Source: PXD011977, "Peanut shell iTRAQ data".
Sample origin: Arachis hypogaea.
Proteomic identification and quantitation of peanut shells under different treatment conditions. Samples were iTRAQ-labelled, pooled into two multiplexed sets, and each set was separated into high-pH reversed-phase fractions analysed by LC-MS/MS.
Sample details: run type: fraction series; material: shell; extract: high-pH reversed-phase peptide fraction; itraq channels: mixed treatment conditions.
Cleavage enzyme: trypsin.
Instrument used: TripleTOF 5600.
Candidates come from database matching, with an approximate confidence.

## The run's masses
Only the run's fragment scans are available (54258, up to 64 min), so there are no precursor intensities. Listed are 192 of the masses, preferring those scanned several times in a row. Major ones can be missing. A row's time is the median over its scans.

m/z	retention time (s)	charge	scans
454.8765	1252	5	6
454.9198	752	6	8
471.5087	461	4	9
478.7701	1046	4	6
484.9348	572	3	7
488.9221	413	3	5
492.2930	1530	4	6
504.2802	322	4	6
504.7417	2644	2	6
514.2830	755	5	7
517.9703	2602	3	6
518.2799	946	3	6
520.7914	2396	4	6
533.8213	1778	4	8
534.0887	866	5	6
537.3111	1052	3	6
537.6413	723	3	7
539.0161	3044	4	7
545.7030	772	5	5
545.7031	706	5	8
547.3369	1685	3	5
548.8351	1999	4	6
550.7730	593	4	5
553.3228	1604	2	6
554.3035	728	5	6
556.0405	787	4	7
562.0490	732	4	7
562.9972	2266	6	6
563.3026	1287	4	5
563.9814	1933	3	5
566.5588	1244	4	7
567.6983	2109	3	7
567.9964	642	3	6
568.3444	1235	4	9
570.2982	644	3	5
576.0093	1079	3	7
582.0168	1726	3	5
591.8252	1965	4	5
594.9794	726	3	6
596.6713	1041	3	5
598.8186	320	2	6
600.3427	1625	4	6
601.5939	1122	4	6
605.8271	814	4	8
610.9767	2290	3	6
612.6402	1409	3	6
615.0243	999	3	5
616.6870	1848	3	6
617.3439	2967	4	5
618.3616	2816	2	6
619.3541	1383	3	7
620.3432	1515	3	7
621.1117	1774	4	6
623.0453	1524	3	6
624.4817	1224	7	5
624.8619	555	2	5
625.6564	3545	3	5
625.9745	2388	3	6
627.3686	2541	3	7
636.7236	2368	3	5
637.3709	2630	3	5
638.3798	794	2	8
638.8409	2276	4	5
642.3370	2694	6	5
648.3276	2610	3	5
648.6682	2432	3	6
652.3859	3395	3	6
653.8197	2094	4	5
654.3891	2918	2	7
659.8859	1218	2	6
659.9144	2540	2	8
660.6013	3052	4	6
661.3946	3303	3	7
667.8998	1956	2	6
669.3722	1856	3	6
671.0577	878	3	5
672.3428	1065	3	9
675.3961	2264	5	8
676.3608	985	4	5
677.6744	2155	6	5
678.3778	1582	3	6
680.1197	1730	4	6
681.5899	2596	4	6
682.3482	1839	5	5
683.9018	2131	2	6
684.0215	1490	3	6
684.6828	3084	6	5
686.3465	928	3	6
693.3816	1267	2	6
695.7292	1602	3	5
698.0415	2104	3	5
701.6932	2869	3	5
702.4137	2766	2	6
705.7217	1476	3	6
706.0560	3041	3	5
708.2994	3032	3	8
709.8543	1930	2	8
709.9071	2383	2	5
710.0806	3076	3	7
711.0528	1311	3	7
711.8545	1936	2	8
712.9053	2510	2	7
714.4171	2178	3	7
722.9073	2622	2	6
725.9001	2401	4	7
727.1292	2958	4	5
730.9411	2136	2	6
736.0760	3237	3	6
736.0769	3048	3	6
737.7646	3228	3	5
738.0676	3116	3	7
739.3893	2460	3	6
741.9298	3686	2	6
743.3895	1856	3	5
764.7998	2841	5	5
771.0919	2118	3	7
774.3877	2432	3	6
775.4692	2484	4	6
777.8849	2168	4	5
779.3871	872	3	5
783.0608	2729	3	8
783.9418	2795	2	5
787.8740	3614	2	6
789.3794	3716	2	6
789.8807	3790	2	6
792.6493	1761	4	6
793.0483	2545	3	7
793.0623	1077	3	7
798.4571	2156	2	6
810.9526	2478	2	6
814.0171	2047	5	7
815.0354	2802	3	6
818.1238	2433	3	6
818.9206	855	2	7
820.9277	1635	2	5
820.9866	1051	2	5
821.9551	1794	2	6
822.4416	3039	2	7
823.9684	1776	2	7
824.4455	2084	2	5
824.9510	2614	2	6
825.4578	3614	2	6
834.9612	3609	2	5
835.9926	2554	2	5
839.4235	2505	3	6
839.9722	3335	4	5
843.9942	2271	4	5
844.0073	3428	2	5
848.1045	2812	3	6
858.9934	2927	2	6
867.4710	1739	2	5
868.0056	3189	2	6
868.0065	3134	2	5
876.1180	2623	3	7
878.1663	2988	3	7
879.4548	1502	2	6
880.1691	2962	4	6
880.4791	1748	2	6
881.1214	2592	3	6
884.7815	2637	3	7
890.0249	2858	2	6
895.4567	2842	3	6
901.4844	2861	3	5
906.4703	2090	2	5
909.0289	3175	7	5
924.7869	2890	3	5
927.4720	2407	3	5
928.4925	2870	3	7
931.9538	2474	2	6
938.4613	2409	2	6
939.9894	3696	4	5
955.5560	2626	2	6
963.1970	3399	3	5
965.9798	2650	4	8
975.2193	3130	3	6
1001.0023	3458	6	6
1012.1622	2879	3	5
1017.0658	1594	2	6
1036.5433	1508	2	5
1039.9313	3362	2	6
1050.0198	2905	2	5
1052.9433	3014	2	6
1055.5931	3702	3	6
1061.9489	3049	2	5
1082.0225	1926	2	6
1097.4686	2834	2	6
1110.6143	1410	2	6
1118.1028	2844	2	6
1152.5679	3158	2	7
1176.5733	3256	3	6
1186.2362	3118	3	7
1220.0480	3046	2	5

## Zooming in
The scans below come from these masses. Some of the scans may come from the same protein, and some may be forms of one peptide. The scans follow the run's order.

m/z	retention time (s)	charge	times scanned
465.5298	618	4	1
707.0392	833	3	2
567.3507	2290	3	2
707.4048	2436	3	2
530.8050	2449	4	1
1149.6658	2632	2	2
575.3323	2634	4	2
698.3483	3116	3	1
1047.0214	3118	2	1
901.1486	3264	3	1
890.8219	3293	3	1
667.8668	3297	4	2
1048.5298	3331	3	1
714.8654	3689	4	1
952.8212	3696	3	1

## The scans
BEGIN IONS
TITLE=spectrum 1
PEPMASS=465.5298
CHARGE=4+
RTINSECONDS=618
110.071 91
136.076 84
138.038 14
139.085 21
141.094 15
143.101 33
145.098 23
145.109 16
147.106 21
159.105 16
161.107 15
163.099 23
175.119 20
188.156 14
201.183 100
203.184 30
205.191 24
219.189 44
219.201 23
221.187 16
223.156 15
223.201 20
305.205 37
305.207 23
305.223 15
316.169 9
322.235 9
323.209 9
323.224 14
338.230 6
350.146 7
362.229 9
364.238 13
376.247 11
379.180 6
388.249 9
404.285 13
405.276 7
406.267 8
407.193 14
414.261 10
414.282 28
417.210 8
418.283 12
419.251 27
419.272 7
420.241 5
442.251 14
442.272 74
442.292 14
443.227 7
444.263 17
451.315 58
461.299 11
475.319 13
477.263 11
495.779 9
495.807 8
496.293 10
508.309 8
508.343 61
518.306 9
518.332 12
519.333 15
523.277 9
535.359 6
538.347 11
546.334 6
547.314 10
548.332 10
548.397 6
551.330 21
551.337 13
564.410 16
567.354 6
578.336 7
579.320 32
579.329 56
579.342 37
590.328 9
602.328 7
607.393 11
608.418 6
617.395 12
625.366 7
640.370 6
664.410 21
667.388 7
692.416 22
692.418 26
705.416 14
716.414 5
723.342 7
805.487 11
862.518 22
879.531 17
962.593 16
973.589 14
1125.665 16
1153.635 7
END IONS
Peak labels: y1 +K[iTRAQ8plex] at 451.315, y2 +G at 508.343, b1 +[iTRAQ8plex]-H at 442.272, b2 +H at 579.329, b3 +I at 692.416, b4 +I at 805.487, b5 +G at 862.518, b7 +QY at 1153.635, b9-H2O^2 at 667.388, a1 at 414.282, a2 at 551.337, a3 at 664.410, imm. H at 110.071, imm. Y at 136.076
Possible peptides:
1) [iTRAQ8plex]-HHIIGQYVVGK[iTRAQ8plex], almost certain, 99%
From: NADH dehydrogenase [ubiquinone] 1 alpha subcomplex subunit 6 (Ahy_A08g040563, A0A445BZK1)

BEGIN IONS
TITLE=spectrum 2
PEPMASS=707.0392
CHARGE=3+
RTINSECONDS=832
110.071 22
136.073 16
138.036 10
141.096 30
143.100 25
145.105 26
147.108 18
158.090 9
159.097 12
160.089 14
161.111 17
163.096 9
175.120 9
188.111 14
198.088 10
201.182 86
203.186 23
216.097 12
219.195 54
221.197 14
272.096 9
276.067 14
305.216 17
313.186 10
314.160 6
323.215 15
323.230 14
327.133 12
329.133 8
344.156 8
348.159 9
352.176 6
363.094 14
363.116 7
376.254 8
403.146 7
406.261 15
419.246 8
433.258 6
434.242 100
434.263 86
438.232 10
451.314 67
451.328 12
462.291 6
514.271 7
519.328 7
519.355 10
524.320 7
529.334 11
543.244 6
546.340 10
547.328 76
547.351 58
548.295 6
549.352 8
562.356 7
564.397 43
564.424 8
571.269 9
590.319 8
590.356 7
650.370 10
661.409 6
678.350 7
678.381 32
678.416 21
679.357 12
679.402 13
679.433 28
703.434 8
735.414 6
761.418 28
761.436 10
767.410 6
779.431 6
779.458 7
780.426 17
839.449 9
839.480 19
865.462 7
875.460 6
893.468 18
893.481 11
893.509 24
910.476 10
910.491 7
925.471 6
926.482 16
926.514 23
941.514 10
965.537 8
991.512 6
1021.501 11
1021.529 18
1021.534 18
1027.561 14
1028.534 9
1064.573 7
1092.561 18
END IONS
Peak labels: y1 +K[iTRAQ8plex] at 451.314, y2 +L at 564.397, y3 +D at 679.433, y4 +C[Carbamidomethyl] at 839.449, y5 +S at 926.482, y6^2 +T at 514.271, b1 +[iTRAQ8plex]-E at 434.263, b3 +IM at 678.381, b4 +T at 779.431, b5 +N at 893.468, b6 +Q at 1021.529, b7 +A at 1092.561, y3-H2O at 661.409, b2-H2O at 529.334, b4-H2O at 761.418, b5-H2O at 875.460, a1 at 406.261, a7 at 1064.573, int TNQ at 344.156, int SC[Carbamidomethyl]D at 363.094
Possible peptides:
1) [iTRAQ8plex]-EIMTNQATSC[Carbamidomethyl]DLK[iTRAQ8plex], almost certain, 99%
From: Small ribosomal subunit protein eS1 (Ahy_B09g100152, A0A444XVW0)

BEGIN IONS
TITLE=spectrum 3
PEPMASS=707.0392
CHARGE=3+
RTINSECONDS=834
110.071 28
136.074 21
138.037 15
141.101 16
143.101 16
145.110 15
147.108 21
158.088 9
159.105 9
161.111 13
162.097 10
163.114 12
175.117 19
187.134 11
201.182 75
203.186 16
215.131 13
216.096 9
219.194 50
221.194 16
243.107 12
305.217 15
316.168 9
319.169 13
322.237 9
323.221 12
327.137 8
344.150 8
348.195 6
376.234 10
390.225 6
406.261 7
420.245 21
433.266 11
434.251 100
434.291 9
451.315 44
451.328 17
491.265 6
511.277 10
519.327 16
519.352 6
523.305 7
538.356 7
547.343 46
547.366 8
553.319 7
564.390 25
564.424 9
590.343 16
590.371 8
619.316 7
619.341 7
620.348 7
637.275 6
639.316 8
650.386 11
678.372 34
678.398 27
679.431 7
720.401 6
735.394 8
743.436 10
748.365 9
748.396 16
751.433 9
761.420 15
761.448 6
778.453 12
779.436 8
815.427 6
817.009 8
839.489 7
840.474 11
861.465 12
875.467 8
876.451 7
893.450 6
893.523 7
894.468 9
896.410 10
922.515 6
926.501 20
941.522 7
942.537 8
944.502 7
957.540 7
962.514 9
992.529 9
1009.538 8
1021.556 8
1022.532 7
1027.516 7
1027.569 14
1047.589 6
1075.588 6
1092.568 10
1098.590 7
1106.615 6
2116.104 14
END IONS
Same precursor as scan 2 and at about the same time. Shared peaks include scan 2's b1, b3, b4, b7, y1, y3 and y5.
Peak labels: y1 +K[iTRAQ8plex] at 451.315, y3 +DL at 679.431, y5 +SC[Carbamidomethyl] at 926.501, y7 +AT at 1098.590, b1 +[iTRAQ8plex]-E at 434.251, b2 +I at 547.343, b3 +M at 678.372, b4 +T at 779.436, b7 +NQA at 1092.568, y1-NH3 at 434.291, y2-NH3 at 547.366, y6-H2O at 1009.538, b4-H2O at 761.420, b5-H2O at 875.467, b5-NH3 at 876.451, a1 at 406.261, a2 at 519.352, a3 at 650.386, a4 at 751.433
Possible peptides:
1) [iTRAQ8plex]-EIMTNQATSC[Carbamidomethyl]DLK[iTRAQ8plex], almost certain, 99%
From: Small ribosomal subunit protein eS1 (Ahy_B09g100152, A0A444XVW0)

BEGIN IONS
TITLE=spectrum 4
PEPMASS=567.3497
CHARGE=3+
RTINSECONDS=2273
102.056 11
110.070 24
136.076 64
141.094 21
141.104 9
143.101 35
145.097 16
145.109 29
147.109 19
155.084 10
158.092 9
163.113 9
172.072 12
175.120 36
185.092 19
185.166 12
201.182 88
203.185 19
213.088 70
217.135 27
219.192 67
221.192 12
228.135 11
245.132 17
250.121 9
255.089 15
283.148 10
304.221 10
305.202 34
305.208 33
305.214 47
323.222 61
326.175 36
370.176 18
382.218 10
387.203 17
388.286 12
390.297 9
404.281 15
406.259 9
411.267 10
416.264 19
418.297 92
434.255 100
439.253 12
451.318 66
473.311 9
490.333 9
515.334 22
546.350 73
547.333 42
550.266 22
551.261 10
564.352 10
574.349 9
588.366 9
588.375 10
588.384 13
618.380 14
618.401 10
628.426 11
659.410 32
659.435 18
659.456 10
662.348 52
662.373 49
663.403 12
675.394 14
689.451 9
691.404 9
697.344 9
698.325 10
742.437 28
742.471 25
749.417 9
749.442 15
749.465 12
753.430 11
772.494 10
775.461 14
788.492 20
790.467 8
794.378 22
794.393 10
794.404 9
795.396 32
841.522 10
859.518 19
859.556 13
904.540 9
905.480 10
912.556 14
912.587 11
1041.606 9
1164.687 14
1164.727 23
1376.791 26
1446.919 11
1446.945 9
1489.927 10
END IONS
Peak labels: y1 +R at 175.120, y3 +QI at 416.264, y4 +V at 515.334, y5 +L at 628.426, y6 +N at 742.471, y7 +V at 841.522, y8 +A at 912.556, y9 +E at 1041.606, b1 +[iTRAQ8plex]-I at 418.297, b2 +Q at 546.350, b3 +I at 659.435, b4 +E at 788.492, b5 +A at 859.518, y1-NH3 at 158.092, a1 at 390.297, imm. E at 102.056, intact tag at 305.214
Possible peptides:
1) [iTRAQ8plex]-IQIEAVNLVQIR, almost certain, 99%
From: Carboxypeptidase (Ahy_A04g019925, A0A445DGQ5)

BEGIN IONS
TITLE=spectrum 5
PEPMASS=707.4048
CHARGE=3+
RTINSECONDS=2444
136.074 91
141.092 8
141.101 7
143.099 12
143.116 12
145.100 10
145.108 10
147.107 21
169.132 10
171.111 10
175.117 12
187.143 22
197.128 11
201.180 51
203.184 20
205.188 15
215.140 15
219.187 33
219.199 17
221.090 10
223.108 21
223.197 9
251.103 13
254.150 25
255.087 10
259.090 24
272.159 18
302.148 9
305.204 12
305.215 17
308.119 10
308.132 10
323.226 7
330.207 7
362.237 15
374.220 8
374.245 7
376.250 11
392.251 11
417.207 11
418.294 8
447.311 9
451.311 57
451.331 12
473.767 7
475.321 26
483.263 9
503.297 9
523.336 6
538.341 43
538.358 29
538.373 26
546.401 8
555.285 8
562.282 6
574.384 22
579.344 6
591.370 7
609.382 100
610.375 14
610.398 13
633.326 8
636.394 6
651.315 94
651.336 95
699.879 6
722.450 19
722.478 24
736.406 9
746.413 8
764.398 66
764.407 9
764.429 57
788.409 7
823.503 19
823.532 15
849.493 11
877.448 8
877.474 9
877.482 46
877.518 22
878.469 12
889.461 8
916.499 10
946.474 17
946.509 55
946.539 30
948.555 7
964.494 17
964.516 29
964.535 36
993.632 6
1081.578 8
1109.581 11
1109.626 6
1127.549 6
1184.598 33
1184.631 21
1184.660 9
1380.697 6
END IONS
Peak labels: y1 +K[iTRAQ8plex] at 451.311, y2 +S at 538.358, y3 +A at 609.382, y4 +I at 722.478, y5 +T at 823.532, y7 +GL at 993.632, b1 +[iTRAQ8plex]-S at 392.251, b4 +GSD at 651.315, b5 +L at 764.407, b6 +L at 877.482, b7 +S at 964.516, b9 +YG at 1184.598, y3-H2O at 591.370, b4-H2O at 633.326, b5-H2O at 746.413, b7-H2O at 946.509, b8-H2O at 1109.581, b11-H2O at 1380.697, a5 at 736.406, a6 at 849.493, int GLT-H2O at 254.150, int GLT at 272.159, imm. Y at 136.074
Possible peptides:
1) [iTRAQ8plex]-SGSDLLSYGLTIASK[iTRAQ8plex], almost certain, 99%
From: Senescence domain-containing protein (Ahy_Scaffold1g107119, A0A444WUM3)

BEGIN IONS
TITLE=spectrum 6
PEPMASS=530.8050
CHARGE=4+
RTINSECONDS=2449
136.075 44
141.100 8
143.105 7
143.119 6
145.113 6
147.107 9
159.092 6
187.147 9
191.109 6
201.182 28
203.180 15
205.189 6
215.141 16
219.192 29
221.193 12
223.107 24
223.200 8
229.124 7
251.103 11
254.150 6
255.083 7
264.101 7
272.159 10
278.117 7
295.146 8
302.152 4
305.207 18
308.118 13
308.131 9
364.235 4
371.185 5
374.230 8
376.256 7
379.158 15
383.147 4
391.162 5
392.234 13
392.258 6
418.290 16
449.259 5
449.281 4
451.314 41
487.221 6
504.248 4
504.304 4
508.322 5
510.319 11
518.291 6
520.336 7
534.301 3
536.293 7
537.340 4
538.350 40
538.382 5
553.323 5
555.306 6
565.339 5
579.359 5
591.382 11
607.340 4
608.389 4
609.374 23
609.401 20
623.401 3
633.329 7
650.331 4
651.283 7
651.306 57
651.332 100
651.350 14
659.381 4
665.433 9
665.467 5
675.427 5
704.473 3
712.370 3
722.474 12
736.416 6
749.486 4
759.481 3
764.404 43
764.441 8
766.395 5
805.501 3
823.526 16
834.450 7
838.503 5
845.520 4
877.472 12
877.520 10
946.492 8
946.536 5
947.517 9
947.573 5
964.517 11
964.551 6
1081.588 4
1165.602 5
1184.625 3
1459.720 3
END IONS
The same neutral mass as scan 5, at another charge and at about the same time. The peaks in common include that scan's b5, b7, y1, y2, y4 and y5.
Peak labels: y1 +K[iTRAQ8plex] at 451.314, y2 +S at 538.350, y4 +IA at 722.474, y5 +T at 823.526, b2 +[iTRAQ8plex]-SG at 449.259, b3 +S at 536.293, b4 +D at 651.332, b5 +L at 764.404, b7 +LS at 964.517, b9 +YG at 1184.625, y2-H2O at 520.336, y3-H2O at 591.382, y4-H2O at 704.473, y5-H2O at 805.501, b3-H2O at 518.291, a5 at 736.416, int GLT-H2O at 254.150, int GLT at 272.159, imm. Y at 136.075
Possible peptides:
1) [iTRAQ8plex]-SGSDLLSYGLTIASK[iTRAQ8plex], almost certain, 99%
From: Senescence domain-containing protein (Ahy_Scaffold1g107119, A0A444WUM3)

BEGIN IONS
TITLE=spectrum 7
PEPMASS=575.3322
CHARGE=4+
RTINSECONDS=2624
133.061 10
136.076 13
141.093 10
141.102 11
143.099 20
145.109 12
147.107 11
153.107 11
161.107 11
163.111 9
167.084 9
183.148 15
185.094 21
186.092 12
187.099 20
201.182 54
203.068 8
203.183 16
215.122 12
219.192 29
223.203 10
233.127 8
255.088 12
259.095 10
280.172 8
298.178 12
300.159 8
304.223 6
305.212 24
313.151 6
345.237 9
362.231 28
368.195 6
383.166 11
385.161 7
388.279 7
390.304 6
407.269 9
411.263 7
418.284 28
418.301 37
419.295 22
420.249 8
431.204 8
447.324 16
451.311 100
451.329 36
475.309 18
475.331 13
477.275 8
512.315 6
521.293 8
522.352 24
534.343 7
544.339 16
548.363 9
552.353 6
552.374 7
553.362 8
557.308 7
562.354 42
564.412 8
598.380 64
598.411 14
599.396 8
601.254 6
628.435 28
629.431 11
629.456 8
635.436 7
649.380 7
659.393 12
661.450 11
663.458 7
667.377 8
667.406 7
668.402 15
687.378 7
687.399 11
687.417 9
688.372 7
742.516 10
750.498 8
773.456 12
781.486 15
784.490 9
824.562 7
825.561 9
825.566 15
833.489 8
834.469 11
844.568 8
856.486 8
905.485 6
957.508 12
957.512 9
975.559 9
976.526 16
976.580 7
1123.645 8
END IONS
Peak labels: y1 +K[iTRAQ8plex] at 451.311, y2 +F at 598.380, y4 +SV at 784.490, b1 +[iTRAQ8plex]-G at 362.231, b2 +L at 475.309, b3 +S at 562.354, b4 +P at 659.393, b5 +N at 773.456, b7 +TT at 975.559, b3-H2O at 544.339, b6-H2O at 856.486, b7-H2O at 957.512, a2 at 447.324, a3 at 534.343, intact tag at 305.212
Possible peptides:
1) [iTRAQ8plex]-GLSPNTTPSLLESVFK[iTRAQ8plex], almost certain, 99%
From: G3BP-like protein (Ahy_B09g095673, A0A444XFL7)

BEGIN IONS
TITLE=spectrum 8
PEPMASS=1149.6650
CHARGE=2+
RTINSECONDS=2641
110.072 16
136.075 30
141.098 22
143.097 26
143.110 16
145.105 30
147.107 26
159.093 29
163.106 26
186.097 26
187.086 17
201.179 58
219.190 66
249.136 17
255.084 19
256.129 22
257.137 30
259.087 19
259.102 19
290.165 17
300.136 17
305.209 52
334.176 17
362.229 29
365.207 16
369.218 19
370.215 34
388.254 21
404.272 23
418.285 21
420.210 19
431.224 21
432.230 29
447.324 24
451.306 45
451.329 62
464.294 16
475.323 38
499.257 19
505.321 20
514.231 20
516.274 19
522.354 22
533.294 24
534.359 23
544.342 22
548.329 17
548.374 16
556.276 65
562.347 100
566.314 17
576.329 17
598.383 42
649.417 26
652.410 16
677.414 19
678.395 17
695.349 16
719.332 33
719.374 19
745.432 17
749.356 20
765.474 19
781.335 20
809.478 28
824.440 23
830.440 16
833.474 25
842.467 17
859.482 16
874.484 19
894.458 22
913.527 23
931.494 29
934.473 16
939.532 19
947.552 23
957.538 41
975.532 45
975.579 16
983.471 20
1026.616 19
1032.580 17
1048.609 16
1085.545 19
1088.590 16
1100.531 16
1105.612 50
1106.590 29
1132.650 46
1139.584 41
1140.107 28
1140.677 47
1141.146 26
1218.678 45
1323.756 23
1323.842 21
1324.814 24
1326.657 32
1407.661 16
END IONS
Same neutral mass as scan 7, in a different charge state and at about the same time. The peaks in common include that scan's b1, b3, y1 and y2.
Peak labels: y1 +K[iTRAQ8plex] at 451.306, y2 +F at 598.383, y5 +ESV at 913.527, y6 +L at 1026.616, y9 +PSL at 1323.756, b1 +[iTRAQ8plex]-G at 362.229, b2 +L at 475.323, b3 +S at 562.347, b6 +PNT at 874.484, b7 +T at 975.532, b3-H2O at 544.342, b7-H2O at 957.538, a2 at 447.324, a3 at 534.359, precursor-H2O^2 at 1140.677, precursor-NH3^2 at 1141.146, intact tag at 305.209
Possible peptides:
1) [iTRAQ8plex]-GLSPNTTPSLLESVFK[iTRAQ8plex], almost certain, 99%
From: G3BP-like protein (Ahy_B09g095673, A0A444XFL7)

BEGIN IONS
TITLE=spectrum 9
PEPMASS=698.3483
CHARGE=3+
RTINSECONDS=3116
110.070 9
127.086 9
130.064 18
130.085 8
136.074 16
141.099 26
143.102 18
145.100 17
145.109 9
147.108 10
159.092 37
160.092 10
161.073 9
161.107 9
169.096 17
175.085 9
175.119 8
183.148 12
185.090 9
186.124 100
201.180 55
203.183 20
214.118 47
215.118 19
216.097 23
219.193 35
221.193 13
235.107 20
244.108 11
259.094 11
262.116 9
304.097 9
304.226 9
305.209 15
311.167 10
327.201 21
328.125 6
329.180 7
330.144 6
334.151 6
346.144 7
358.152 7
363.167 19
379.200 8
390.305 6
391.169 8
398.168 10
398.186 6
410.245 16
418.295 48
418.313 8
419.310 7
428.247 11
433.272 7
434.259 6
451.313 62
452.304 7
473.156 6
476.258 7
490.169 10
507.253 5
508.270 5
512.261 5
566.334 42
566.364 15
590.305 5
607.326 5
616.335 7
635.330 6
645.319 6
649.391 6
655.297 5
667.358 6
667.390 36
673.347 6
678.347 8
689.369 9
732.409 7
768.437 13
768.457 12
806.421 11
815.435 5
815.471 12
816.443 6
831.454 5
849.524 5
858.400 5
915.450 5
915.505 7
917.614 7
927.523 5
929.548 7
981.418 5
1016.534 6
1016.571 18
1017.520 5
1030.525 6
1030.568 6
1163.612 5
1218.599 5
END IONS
Peak labels: y1 +K[iTRAQ8plex] at 451.313, y2 +D at 566.334, y3 +T at 667.390, y4 +T at 768.437, y5 +F at 915.505, y6 +D at 1030.525, y8 +GM at 1218.599, b2 +NV at 214.118, b3 +L at 327.201, b4 +T at 428.247, b6 +NF at 689.369, y3-H2O at 649.391, y6-NH3^2 at 507.253, b4-H2O at 410.245, b7-NH3 at 858.400, b8-NH3 at 915.450, a2 at 186.124, int GMD at 304.097, int LTN at 329.180, int TNF at 363.167, int WGMD at 490.169, imm. W at 159.092, intact tag at 305.209
Possible peptides:
1) NVLTNFWGMDFTTDK[iTRAQ8plex], almost certain, 99%
From: Small ribosomal subunit protein eS1 (Ahy_B09g100152, A0A444XVW0)

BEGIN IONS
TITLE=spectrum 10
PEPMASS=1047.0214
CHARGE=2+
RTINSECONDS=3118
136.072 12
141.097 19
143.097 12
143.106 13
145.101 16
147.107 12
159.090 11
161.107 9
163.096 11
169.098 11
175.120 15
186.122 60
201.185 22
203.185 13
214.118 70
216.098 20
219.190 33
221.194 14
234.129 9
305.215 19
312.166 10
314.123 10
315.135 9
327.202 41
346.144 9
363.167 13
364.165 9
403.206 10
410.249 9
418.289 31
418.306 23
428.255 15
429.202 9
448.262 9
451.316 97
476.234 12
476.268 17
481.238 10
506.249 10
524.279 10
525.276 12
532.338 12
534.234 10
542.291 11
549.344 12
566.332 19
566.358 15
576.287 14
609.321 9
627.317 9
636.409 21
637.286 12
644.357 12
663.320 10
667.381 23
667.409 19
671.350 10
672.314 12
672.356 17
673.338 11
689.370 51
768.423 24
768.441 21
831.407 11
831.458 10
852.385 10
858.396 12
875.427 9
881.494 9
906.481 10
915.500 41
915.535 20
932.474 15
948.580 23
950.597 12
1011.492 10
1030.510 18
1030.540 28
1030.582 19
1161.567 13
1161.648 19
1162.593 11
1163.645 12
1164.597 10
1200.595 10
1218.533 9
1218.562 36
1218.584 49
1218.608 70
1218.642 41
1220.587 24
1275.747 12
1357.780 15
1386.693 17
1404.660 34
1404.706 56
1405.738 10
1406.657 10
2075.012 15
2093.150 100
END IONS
Same neutral mass as scan 9, at another charge and at about the same time. Shared peaks include scan 9's b4, b6, y1, y3, y4, y5, y6 and y8.
Peak labels: y1 +K[iTRAQ8plex] at 451.316, y3 +TD at 667.381, y4 +T at 768.441, y5 +F at 915.500, y6 +D at 1030.540, y7 +M at 1161.567, y8 +G at 1218.608, y9 +W at 1404.660, b2 +NV at 214.118, b3 +L at 327.202, b4 +T at 428.255, b5 +N at 542.291, b6 +F at 689.370, b7 +W at 875.427, b8 +G at 932.474, y8-H2O at 1200.595, y9-H2O at 1386.693, b5-H2O at 524.279, b5-NH3 at 525.276, b6-H2O at 671.350, a2 at 186.122, int TNF at 363.167, imm. W at 159.090
Possible peptides:
1) NVLTNFWGMDFTTDK[iTRAQ8plex], almost certain, 99%
From: Small ribosomal subunit protein eS1 (Ahy_B09g100152, A0A444XVW0)

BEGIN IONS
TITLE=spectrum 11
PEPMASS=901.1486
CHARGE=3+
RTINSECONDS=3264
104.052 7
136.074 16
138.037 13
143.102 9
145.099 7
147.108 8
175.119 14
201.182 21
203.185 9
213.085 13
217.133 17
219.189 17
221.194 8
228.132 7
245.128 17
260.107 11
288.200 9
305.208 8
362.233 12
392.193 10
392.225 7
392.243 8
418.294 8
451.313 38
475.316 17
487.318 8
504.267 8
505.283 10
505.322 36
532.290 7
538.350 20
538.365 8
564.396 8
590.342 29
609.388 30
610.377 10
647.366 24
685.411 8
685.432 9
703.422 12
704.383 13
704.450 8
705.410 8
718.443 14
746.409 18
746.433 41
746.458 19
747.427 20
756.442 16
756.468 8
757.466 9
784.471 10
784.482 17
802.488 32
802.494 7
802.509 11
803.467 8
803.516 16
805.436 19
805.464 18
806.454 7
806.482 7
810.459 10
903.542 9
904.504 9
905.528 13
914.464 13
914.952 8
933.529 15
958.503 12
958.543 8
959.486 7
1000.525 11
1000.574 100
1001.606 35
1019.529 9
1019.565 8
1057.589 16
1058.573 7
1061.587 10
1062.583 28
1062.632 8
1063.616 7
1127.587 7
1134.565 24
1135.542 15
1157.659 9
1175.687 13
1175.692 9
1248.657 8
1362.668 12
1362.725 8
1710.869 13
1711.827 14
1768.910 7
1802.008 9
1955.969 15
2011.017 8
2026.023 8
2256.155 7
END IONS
Peak labels: y1 +R at 175.119, y2 +L at 288.200, y4 +SE at 504.267, y6 +SI at 704.383, y7 +T at 805.436, y8 +V at 904.504, y9 +D at 1019.529, y10 +D at 1134.565, y12 +N[Deamidated]L at 1362.668, b1 +[iTRAQ8plex]-S at 392.243, b2 +L at 505.322, b4 +PT at 703.422, b5 +V at 802.494, b6 +M at 933.529, b7 +Q at 1061.587, b2-H2O at 487.318, b4-H2O at 685.411, b5-H2O at 784.482, b8-NH3 at 1157.659, imm. M at 104.052, imm. Y at 136.074, intact tag at 305.208, b7 iso1 at 1062.583
Possible peptides:
1) [iTRAQ8plex]-SLPTVMQIYN[Deamidated]LDDVTSISELR isolated at M+2, about even, 50%
2) [iTRAQ8plex]-SLPTVMQIYNLDDVTSISELR isolated at M+3, about even, 40%
Either deamidation, or the instrument picked a heavier isotope.
From: NADH dehydrogenase [ubiquinone] 1 alpha subcomplex subunit 6 (Ahy_A08g040563, A0A445BZK1)

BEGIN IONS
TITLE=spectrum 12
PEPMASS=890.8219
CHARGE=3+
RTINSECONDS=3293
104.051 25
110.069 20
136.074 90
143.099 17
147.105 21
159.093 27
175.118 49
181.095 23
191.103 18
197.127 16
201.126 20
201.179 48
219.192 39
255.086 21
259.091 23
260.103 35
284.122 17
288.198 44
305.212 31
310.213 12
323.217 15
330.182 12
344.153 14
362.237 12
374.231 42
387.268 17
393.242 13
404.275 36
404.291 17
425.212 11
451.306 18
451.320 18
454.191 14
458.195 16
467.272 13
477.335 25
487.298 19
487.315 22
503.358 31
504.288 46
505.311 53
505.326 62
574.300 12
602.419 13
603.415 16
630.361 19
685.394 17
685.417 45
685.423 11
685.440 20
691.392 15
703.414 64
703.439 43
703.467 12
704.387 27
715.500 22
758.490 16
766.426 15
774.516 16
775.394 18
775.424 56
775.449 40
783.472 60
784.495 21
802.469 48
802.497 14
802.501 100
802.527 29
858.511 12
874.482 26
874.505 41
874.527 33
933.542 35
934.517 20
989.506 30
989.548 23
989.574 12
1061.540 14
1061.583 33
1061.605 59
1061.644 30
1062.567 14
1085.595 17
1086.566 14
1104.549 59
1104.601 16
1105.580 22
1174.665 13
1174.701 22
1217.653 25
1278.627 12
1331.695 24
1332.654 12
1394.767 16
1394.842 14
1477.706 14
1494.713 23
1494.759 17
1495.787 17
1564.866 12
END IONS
Peak labels: y1 +R at 175.118, y2 +L at 288.198, y6 at 704.387, y7 +A at 775.424, y8 +V at 874.505, y10 +DD at 1104.549, y11 +L at 1217.653, y12 +N at 1331.695, y13 +Y at 1494.759, b2 +[iTRAQ8plex]-SL at 505.326, b4 +PT at 703.439, b5 +V at 802.497, b6 +M at 933.542, b7 +Q at 1061.605, b8 +I at 1174.665, b11 +YNL at 1564.866, y13-NH3 at 1477.706, b2-H2O at 487.315, b4-H2O at 685.417, b5-H2O at 784.495, a2 at 477.335, imm. M at 104.051, imm. Y at 136.074, intact tag at 305.212
Possible peptides:
1) [iTRAQ8plex]-SLPTVMQIYNLDDVASISELR isolated at M+2, highly likely, 90%
From: a variant or close relative of NADH dehydrogenase [ubiquinone] 1 alpha subcomplex subunit 6 (Ahy_A08g040563, A0A445BZK1)

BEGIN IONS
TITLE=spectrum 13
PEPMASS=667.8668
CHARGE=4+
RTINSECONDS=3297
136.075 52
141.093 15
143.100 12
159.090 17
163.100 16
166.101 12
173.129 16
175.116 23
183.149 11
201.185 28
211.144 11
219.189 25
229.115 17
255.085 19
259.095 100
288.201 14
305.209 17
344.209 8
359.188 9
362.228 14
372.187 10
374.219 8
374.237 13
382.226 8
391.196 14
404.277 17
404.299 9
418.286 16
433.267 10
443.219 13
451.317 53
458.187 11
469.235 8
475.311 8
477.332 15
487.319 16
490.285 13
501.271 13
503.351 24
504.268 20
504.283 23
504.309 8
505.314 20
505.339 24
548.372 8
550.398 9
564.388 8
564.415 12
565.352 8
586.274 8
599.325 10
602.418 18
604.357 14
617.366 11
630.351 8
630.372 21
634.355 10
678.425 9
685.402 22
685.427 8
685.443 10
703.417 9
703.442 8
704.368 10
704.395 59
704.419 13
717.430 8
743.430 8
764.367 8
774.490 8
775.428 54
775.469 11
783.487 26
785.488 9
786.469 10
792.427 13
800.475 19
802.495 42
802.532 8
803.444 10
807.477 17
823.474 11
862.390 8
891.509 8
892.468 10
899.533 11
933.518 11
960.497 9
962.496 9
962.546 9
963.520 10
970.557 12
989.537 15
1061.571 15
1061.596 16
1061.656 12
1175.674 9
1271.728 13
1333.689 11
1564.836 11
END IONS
Peak labels: y1 +R at 175.116, y2 +L at 288.201, y4 +SE at 504.283, y5 +I at 617.366, y6 +S at 704.395, y7 +A at 775.428, y9 +DV at 989.537, b4 at 703.417, b5 +V at 802.495, b7 +MQ at 1061.596, b2-H2O at 487.319, b4-H2O at 685.427, a2 at 477.332, int IYN at 391.196, int NLDD at 458.187, imm. Y at 136.075, intact tag at 305.209
Possible peptides:
1) [iTRAQ8plex]-SLPTVMQIYNLDDVASISELR, highly likely, 90%
From: a variant or close relative of NADH dehydrogenase [ubiquinone] 1 alpha subcomplex subunit 6 (Ahy_A08g040563, A0A445BZK1)

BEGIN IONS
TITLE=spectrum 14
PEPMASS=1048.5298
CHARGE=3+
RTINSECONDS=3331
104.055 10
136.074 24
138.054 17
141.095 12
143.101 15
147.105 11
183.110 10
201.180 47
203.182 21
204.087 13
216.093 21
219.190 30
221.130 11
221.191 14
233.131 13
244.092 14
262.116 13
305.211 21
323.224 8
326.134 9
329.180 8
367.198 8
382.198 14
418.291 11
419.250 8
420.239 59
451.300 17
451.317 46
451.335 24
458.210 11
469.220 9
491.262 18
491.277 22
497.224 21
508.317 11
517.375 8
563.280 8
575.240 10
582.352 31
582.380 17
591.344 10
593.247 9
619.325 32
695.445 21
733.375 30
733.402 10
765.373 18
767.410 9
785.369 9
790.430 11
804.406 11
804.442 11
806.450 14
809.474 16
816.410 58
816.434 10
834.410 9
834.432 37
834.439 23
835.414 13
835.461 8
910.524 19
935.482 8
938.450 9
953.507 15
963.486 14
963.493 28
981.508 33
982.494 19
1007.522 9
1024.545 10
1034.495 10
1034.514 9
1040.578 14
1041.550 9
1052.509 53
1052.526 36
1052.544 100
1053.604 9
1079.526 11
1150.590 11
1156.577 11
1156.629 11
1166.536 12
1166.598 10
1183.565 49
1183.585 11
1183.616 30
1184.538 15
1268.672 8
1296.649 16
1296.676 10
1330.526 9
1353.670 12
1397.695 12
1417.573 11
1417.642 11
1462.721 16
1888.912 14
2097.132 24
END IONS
Peak labels: y1 +K[iTRAQ8plex] at 451.317, y2 +M at 582.352, y3 +L at 695.445, y4 +N at 809.474, y5 +T at 910.524, b1 +[iTRAQ8plex]-D at 420.239, b2 +A at 491.277, b3 +Q at 619.325, b4 +N at 733.375, b5 +T at 834.432, b6 +F at 981.508, b7 +A at 1052.526, b8 +M at 1183.565, b9 +L at 1296.649, b10 +T at 1397.695, b14 at 1888.912, y6-NH3 at 1024.545, y21-H2O^2 at 1353.670, b5-H2O at 816.410, b6-H2O at 963.486, b7-H2O at 1034.514, b8-NH3 at 1166.536, a3 at 591.344, int TNL at 329.180, imm. M at 104.055, intact tag at 305.211
Possible peptides:
1) [iTRAQ8plex]-DAQNTFAMLTTFNEVDMTNLMK[iTRAQ8plex], almost certain, 99%
From: dihydrolipoyllysine-residue succinyltransferase (Ahy_B04g069471, A0A444ZCQ1)

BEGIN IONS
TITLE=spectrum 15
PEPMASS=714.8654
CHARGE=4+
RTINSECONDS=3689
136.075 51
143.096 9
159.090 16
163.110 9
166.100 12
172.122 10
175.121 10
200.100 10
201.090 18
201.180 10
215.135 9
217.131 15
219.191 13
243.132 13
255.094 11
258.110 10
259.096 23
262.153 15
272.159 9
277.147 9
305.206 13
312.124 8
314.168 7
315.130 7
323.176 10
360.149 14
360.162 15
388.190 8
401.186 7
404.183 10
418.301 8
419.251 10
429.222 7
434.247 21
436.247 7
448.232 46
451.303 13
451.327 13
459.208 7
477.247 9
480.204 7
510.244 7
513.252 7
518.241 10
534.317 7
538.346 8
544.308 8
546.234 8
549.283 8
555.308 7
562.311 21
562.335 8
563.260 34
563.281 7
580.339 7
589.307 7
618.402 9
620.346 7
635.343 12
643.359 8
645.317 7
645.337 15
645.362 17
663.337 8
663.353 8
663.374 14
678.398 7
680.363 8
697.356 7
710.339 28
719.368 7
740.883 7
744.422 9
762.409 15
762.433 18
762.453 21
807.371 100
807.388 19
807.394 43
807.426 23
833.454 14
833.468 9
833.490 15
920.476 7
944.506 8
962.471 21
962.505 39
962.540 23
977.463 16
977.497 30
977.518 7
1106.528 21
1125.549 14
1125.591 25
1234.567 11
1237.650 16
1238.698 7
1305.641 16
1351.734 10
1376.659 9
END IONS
Peak labels: y1 +R at 175.121, y2 +S at 262.153, y3 +W at 448.232, y4 +D at 563.260, y5 +F at 710.339, y6 +P at 807.371, y7 +L at 920.476, y8 +G at 977.497, y9 +E at 1106.528, y10 +Q at 1234.567, y11 +A at 1305.641, y12 +A at 1376.659, b1 +[iTRAQ8plex]-E at 434.247, b2 +Q at 562.311, b3 +T at 663.353, b4 +V at 762.433, b5 +A at 833.468, b6 +E at 962.505, b7 +Y at 1125.591, b9 +LL at 1351.734, y4-NH3 at 546.234, b2-H2O at 544.308, b3-H2O at 645.362, b4-H2O at 744.422, b6-H2O at 944.506, a2 at 534.317, int QE at 258.110, int TVA at 272.159, int QEG at 315.130, imm. Y at 136.075, imm. W at 159.090
Possible peptides:
1) [iTRAQ8plex]-EQTVAEYLLEAAQEGLPFDWSR, almost certain, 99%
From: ATP-dependent DNA helicase (Ahy_B09g095816, A0A444XH38)

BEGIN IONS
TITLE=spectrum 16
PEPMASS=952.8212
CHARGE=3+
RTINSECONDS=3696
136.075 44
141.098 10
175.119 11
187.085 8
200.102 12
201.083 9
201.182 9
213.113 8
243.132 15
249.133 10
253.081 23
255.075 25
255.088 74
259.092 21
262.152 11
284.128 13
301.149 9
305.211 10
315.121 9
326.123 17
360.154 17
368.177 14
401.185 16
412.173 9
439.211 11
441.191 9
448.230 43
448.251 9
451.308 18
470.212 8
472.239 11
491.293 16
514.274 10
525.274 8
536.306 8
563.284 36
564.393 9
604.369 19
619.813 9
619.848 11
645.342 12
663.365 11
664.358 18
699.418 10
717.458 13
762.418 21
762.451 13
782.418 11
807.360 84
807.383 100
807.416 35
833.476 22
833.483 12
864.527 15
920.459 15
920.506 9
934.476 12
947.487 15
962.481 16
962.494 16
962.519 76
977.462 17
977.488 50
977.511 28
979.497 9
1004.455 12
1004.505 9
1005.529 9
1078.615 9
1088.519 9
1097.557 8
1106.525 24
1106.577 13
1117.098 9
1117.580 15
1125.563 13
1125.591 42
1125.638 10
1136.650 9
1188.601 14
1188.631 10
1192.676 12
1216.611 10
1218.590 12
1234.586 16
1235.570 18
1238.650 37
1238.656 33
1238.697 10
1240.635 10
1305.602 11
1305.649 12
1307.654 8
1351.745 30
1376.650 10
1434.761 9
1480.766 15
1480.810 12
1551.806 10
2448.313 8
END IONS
Same neutral mass as scan 15, in a different charge state and at about the same time. The peaks in common include scan 15's y2, y3, y6, y7, y8, y9, y10 and y12.
Peak labels: y1 +R at 175.119, y2 +S at 262.152, y3 +W at 448.230, y6 +PFD at 807.383, y7 +L at 920.459, y8 +G at 977.488, y9 +E at 1106.525, y10 +Q at 1234.586, y11 +A at 1305.602, y12 +A at 1376.650, y19^2 at 1097.557, b3 +[iTRAQ8plex]-EQT at 663.365, b4 +V at 762.418, b5 +A at 833.476, b6 +E at 962.519, b7 +Y at 1125.563, b8 +L at 1238.656, b9 +L at 1351.745, b10 +E at 1480.766, b11 +A at 1551.806, y9-H2O at 1088.519, b3-H2O at 645.342, int PFD at 360.154, imm. Y at 136.075, intact tag at 305.211
Possible peptides:
1) [iTRAQ8plex]-EQTVAEYLLEAAQEGLPFDWSR, almost certain, 99%
From: ATP-dependent DNA helicase (Ahy_B09g095816, A0A444XH38)

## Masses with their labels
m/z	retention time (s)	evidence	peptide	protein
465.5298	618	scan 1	[iTRAQ8plex]-HHIIGQYVVGK[iTRAQ8plex]	NADH dehydrogenase [ubiquinone] 1 alpha subcomplex subunit 6 (A0A445BZK1)
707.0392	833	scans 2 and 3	[iTRAQ8plex]-EIMTNQATSC[Carbamidomethyl]DLK[iTRAQ8plex]	Small ribosomal subunit protein eS1 (A0A444XVW0)
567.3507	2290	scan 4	[iTRAQ8plex]-IQIEAVNLVQIR	Carboxypeptidase (A0A445DGQ5)
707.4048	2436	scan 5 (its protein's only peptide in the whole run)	[iTRAQ8plex]-SGSDLLSYGLTIASK[iTRAQ8plex]	Senescence domain-containing protein (A0A444WUM3) (rests on one peptide)
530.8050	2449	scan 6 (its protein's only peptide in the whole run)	[iTRAQ8plex]-SGSDLLSYGLTIASK[iTRAQ8plex]	Senescence domain-containing protein (A0A444WUM3) (rests on one peptide)
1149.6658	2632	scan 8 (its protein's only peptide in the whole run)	[iTRAQ8plex]-GLSPNTTPSLLESVFK[iTRAQ8plex]	G3BP-like protein (A0A444XFL7) (rests on one peptide)
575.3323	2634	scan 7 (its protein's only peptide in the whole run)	[iTRAQ8plex]-GLSPNTTPSLLESVFK[iTRAQ8plex]	G3BP-like protein (A0A444XFL7) (rests on one peptide)
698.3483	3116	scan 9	NVLTNFWGMDFTTDK[iTRAQ8plex]	Small ribosomal subunit protein eS1 (A0A444XVW0)
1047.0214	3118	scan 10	NVLTNFWGMDFTTDK[iTRAQ8plex]	Small ribosomal subunit protein eS1 (A0A444XVW0)
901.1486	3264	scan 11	[iTRAQ8plex]-SLPTVMQIYN[Deamidated]LDDVTSISELR isolated at M+2 (uncertain)	NADH dehydrogenase [ubiquinone] 1 alpha subcomplex subunit 6 (A0A445BZK1)
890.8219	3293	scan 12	[iTRAQ8plex]-SLPTVMQIYNLDDVASISELR isolated at M+2	a variant or close relative of NADH dehydrogenase [ubiquinone] 1 alpha subcomplex subunit 6 (A0A445BZK1)
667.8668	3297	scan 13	[iTRAQ8plex]-SLPTVMQIYNLDDVASISELR	a variant or close relative of NADH dehydrogenase [ubiquinone] 1 alpha subcomplex subunit 6 (A0A445BZK1)
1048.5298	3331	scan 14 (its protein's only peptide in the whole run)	[iTRAQ8plex]-DAQNTFAMLTTFNEVDMTNLMK[iTRAQ8plex]	dihydrolipoyllysine-residue succinyltransferase (A0A444ZCQ1) (rests on one peptide)
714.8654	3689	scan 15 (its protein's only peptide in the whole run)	[iTRAQ8plex]-EQTVAEYLLEAAQEGLPFDWSR	ATP-dependent DNA helicase (A0A444XH38) (rests on one peptide)
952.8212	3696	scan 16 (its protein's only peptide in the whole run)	[iTRAQ8plex]-EQTVAEYLLEAAQEGLPFDWSR	ATP-dependent DNA helicase (A0A444XH38) (rests on one peptide)

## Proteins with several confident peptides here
- Scans 1, 11, 12 and 13: 3 peptides of NADH dehydrogenase [ubiquinone] 1 alpha subcomplex subunit 6 (Ahy_A08g040563, A0A445BZK1) or of its close relatives.
- Scans 2, 3, 9 and 10: 2 peptides of Small ribosomal subunit protein eS1 (Ahy_B09g100152, A0A444XVW0). These scans cover residues 95-109 and 170-182 of its 261 residues.